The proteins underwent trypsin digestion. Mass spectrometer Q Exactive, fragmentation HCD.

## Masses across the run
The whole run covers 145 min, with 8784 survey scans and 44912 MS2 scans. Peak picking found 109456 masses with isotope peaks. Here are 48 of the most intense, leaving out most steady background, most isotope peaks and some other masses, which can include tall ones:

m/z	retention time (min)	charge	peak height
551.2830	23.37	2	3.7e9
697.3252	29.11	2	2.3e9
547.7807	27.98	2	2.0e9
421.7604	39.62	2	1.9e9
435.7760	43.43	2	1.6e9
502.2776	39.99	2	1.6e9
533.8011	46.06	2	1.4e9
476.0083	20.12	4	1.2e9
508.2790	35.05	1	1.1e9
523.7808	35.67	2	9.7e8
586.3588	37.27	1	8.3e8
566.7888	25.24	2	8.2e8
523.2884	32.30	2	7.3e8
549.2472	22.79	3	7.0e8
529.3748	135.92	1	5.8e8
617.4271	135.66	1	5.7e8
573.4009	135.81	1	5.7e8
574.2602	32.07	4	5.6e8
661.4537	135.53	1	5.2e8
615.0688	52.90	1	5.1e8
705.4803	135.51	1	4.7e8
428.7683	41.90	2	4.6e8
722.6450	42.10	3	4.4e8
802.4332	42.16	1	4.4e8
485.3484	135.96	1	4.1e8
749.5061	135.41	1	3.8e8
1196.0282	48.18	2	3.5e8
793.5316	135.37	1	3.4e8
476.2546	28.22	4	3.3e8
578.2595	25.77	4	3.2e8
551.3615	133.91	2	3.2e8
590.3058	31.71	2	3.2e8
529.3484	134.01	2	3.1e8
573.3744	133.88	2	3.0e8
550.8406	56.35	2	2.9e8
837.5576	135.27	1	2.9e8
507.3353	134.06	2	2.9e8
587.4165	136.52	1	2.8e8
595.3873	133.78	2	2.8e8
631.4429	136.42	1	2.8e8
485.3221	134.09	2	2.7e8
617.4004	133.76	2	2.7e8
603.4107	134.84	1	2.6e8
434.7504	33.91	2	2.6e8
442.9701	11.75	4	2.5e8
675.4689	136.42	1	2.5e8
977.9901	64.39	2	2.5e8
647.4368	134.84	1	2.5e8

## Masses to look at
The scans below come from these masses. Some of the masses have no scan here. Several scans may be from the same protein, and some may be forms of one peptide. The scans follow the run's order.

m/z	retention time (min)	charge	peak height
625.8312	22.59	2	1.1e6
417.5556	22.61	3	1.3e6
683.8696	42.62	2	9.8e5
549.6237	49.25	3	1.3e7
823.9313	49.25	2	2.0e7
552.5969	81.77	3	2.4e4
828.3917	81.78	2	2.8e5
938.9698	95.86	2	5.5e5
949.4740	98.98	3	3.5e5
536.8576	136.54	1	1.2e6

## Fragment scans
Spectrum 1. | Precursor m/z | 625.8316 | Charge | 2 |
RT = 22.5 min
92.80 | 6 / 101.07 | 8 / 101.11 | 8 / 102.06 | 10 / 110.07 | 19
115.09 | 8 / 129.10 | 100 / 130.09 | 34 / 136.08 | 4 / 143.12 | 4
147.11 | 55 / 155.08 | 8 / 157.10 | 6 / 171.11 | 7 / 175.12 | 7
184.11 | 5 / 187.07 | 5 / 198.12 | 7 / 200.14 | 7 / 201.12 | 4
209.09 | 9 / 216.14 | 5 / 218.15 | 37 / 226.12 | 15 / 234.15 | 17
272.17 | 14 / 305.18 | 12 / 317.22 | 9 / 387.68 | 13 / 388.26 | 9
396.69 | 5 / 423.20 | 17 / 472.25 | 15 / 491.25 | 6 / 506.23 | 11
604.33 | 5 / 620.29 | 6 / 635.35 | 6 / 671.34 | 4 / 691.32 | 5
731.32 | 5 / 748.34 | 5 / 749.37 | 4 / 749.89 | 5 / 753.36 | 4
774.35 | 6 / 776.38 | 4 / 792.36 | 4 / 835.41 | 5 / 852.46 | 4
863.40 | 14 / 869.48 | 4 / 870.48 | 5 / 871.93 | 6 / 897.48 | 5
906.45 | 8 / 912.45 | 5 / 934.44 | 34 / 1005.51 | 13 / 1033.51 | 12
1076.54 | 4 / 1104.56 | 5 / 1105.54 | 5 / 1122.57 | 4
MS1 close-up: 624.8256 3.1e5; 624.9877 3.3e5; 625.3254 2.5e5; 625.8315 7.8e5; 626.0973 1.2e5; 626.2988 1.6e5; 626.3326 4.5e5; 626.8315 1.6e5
Marked peaks:
- y1 +K, 147.11
- y2 +A, 218.15
- y3 +V, 317.22
- y4 +A, 388.26
- b4, 506.23
- b5 +N, 620.29
- b6 +A, 691.32
- b7 +T, 792.36
- b7^2+, 396.69
- b8 +A, 863.40
- b9 +A, 934.44
- b10 +V, 1033.51
- y1-H2O, 129.10
- y1-NH3, 130.09
- y2-H2O, 200.14
- y2-NH3, 201.12
- y11-H2O, 1076.54
- b7-H2O, 774.35
- b7-H2O^2+, 387.68
- b8-H2O^2+, 423.20
- a8, 835.41
- a9, 906.45
- a10, 1005.51
- int AV-CO, 143.12
- int AV, 171.11
- immonium K, 101.11
- immonium Y, 136.08
Peptide: RAYDNATAAVAK - almost certain

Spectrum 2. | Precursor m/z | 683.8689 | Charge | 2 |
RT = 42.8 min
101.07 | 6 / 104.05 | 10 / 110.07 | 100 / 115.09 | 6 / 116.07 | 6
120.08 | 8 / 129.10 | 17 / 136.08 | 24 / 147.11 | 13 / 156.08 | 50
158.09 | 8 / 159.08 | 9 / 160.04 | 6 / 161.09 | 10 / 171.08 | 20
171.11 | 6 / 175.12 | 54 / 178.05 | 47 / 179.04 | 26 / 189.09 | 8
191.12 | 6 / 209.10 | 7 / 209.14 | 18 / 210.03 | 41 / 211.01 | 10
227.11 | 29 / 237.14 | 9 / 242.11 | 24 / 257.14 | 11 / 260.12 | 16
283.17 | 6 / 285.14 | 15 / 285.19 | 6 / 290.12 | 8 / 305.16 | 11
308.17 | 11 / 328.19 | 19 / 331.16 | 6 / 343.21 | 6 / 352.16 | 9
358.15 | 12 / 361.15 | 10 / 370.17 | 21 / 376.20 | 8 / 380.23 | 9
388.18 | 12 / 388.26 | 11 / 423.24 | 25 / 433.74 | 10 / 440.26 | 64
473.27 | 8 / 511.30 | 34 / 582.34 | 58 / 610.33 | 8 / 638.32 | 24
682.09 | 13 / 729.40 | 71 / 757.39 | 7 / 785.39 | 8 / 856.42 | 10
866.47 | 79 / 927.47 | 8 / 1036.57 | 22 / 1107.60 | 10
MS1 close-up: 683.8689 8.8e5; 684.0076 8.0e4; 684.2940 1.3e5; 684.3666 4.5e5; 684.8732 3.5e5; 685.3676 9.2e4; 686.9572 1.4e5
Marked peaks:
- y1 +R, 175.12
- y3 +PA, 343.21
- y4 +P, 440.26
- y5 +A, 511.30
- y6 +A, 582.34
- y7 +F, 729.40
- y8 +H, 866.47
- y8^2+, 433.74
- y10 +GI, 1036.57
- y11 +A, 1107.60
- b2 +TS, 189.09
- b3 +A, 260.12
- b4 +A, 331.16
- b5 +G, 388.18
- b7 +IH, 638.32
- b8 +F, 785.39
- b9 +A, 856.42
- b10 +A, 927.47
- y1-NH3, 158.09
- y4-NH3, 423.24
- b2-H2O, 171.08
- b3-H2O, 242.11
- b5-H2O, 370.17
- a2, 161.09
- a7, 610.33
- int SA, 159.08
- int GI, 171.11
- int HF-CO, 257.14
- int HF, 285.14
- int GIH, 308.17
- immonium H, 110.07
- immonium F, 120.08
Peptide: TSAAGIHFAAPPAR - almost certain

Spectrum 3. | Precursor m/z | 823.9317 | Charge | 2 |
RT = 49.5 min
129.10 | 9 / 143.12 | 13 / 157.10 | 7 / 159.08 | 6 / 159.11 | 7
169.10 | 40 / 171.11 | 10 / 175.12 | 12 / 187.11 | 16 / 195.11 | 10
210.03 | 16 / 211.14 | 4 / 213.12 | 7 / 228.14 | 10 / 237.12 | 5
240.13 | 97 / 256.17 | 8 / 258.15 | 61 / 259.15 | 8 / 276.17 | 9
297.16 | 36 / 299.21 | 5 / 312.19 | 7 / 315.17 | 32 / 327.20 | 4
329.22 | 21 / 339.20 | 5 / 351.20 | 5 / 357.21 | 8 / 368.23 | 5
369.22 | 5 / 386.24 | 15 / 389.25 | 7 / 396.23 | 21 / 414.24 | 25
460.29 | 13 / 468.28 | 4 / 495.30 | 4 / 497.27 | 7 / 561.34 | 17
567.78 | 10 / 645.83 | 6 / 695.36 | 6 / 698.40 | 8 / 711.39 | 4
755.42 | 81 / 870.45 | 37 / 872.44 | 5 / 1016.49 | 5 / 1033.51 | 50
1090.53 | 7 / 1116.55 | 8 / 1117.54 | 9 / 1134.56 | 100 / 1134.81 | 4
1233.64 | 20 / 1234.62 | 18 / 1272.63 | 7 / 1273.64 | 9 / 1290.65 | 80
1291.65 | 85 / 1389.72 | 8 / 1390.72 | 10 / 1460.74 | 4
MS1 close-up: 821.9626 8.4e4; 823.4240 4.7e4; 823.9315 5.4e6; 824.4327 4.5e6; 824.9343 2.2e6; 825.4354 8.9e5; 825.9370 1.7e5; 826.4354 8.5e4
Marked peaks:
- y1 +R, 175.12
- y2 +T, 276.17
- y3 +L, 389.25
- y4 +A, 460.29
- y5 +T, 561.34
- y6 +H, 698.40
- y7 +G, 755.42
- y8 +D, 870.45
- y9 +Y, 1033.51
- y10 +T, 1134.56
- y10^2+, 567.78
- y12 +GV, 1290.65
- y12^2+, 645.83
- y13 +V, 1389.72
- y13^2+, 695.36
- y14 +A, 1460.74
- b2 +VS, 187.11
- b3 +A, 258.15
- b4 +V, 357.21
- b5 +G, 414.24
- y9-NH3, 1016.49
- y10-H2O, 1116.55
- y10-NH3, 1117.54
- y12-H2O, 1272.63
- b2-H2O, 169.10
- b3-H2O, 240.13
- b4-H2O, 339.20
- b5-H2O, 396.23
- b6-H2O, 495.30
- a2, 159.11
- a4, 329.22
- a5, 386.24
- int VG-CO, 129.10
- int AV-CO, 143.12
- int VG, 157.10
- int SA, 159.08
- int AV, 171.11
- int AVG, 228.14
- int VGV, 256.17
- int SAVG, 315.17
- int AVGV, 327.20
- y12-H2O isotope, 1273.64
- y12 isotope, 1291.65
- y13 isotope, 1390.72
Peptide: VSAVGVTYDGHTALTR - almost certain

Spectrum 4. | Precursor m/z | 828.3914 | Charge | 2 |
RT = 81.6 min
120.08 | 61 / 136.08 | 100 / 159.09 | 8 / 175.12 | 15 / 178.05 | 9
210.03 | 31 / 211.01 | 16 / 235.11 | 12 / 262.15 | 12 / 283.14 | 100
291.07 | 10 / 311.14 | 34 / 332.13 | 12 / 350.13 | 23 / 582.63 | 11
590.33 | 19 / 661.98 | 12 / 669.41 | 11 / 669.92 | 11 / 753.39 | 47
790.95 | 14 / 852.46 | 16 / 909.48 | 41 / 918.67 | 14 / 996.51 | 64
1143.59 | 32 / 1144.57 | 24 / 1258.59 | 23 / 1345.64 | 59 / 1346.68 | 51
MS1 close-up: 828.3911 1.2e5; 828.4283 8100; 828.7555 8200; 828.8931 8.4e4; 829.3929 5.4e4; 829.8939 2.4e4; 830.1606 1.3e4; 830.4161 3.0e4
Marked peaks:
- y1 +R, 175.12
- y2 +S, 262.15
- y5 +SQI, 590.33
- y6 +Y, 753.39
- y7 +V, 852.46
- y8 +G, 909.48
- y9 +S, 996.51
- y10 +F, 1143.59
- y12 +SD, 1345.64
- b2 +YF, 311.14
- a2, 283.14
- int FS, 235.11
- int FSD-H2O, 332.13
- int FSD, 350.13
- immonium F, 120.08
- immonium Y, 136.08
Peptide: YFSDFSGVYSQISR - almost certain

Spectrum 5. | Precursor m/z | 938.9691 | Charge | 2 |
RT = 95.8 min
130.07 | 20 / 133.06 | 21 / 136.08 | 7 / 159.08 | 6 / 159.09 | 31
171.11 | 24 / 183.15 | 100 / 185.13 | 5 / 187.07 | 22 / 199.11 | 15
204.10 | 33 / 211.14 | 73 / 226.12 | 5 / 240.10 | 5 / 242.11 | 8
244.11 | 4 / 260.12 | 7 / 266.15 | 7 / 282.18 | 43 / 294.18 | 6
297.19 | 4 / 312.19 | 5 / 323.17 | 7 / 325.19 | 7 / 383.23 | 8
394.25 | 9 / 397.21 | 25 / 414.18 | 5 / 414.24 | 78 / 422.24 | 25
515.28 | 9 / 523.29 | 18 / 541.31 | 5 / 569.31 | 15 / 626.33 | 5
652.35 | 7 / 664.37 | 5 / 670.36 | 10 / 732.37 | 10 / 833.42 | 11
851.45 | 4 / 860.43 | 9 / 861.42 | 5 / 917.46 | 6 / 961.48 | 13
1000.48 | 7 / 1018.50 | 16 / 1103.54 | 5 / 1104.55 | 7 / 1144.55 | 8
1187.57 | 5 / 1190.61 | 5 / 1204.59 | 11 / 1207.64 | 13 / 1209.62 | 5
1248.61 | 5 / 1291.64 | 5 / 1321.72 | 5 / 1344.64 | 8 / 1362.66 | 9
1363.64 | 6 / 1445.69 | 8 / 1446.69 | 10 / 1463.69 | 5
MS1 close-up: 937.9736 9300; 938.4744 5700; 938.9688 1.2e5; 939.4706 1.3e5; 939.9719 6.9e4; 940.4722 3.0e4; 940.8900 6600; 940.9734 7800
Marked peaks:
- y1 +N, 133.06
- y2 +A, 204.10
- y4 +PI, 414.24
- y5 +T, 515.28
- b2 +TP, 199.11
- b6, 523.29
- b7 +F, 670.36
- b8 +Y, 833.42
- b9 +Q, 961.48
- b10 +G, 1018.50
- b11 +W, 1204.59
- b13 +SA, 1362.66
- b14 +T, 1463.69
- y2-NH3, 187.07
- y4-NH3, 397.21
- b7-H2O, 652.35
- b10-H2O, 1000.48
- b11-NH3, 1187.57
- b13-H2O, 1344.64
- b14-H2O, 1445.69
- b14-NH3, 1446.69
- a2, 171.11
- int SA, 159.08
- int PI-CO, 183.15
- int IA, 185.13
- int PI, 211.14
- int PAG, 226.12
- int SAT-H2O, 242.11
- int GW, 244.11
- int SAT, 260.12
- int PPA, 266.15
- int PIA, 282.18
- int TPI-H2O, 294.18
- int TPI, 312.19
- int PPAG, 323.17
- int PAGV, 325.19
- int ATPI, 383.23
- int PPAGV, 422.24
- int PPAGVF, 569.31
- immonium Y, 136.08
- immonium W, 159.09
Peptide: TPPAGVFYQGWSATPIAN - almost certain

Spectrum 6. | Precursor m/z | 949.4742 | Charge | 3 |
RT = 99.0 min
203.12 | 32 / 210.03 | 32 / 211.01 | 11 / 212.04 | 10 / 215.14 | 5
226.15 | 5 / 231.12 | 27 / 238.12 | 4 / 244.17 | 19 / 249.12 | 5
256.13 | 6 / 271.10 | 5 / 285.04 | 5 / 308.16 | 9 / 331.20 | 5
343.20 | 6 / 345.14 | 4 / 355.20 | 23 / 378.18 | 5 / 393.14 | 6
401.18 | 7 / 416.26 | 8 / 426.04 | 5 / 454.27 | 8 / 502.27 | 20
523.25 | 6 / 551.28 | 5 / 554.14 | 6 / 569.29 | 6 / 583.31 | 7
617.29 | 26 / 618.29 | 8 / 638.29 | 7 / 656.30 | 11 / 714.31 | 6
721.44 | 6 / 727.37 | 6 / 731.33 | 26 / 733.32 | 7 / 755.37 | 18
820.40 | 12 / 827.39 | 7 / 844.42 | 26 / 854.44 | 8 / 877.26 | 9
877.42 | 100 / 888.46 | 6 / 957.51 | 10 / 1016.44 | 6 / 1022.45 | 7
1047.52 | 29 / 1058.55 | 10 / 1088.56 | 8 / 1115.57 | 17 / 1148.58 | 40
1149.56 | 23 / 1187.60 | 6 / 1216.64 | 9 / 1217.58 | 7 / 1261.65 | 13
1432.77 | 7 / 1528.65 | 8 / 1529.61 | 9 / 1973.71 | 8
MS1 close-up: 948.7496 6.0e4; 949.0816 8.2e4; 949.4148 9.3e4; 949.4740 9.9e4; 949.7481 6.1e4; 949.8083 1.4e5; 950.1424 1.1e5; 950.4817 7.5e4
Marked peaks:
- y3 +QLR, 416.26
- y7, 820.40
- y8 +G, 877.42
- y10 +VA, 1047.52
- y11 +T, 1148.58
- y12 +L, 1261.65
- b3 +VDW, 401.18
- b6 +PSA, 656.30
- b7 +V, 755.37
- b8 +V, 854.44
- b6-H2O, 638.29
- int PSA, 256.13
- int PSAV, 355.20
- int PSAVV, 454.27
- int PSAVVE, 583.31
Peptide: VDWPSAVVEGGSSGSGLLTVAGD[Dehydrated]GSYQLR - less likely or VDWPSAVVEGGSSGSGLLTVAGDGS[Dehydrated]YQLR - less likely
The site of the modification is ambiguous.

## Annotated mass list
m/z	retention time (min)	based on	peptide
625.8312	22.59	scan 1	RAYDNATAAVAK
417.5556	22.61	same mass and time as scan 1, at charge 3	RAYDNATAAVAK
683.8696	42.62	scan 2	TSAAGIHFAAPPAR
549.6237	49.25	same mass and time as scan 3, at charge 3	VSAVGVTYDGHTALTR
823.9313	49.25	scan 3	VSAVGVTYDGHTALTR
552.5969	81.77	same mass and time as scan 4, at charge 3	YFSDFSGVYSQISR
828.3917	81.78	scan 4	YFSDFSGVYSQISR
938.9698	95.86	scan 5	TPPAGVFYQGWSATPIAN
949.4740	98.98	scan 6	VDWPSAVVEGGSSGSGLLTVAGD[Dehydrated]GSYQLR (only a guess)
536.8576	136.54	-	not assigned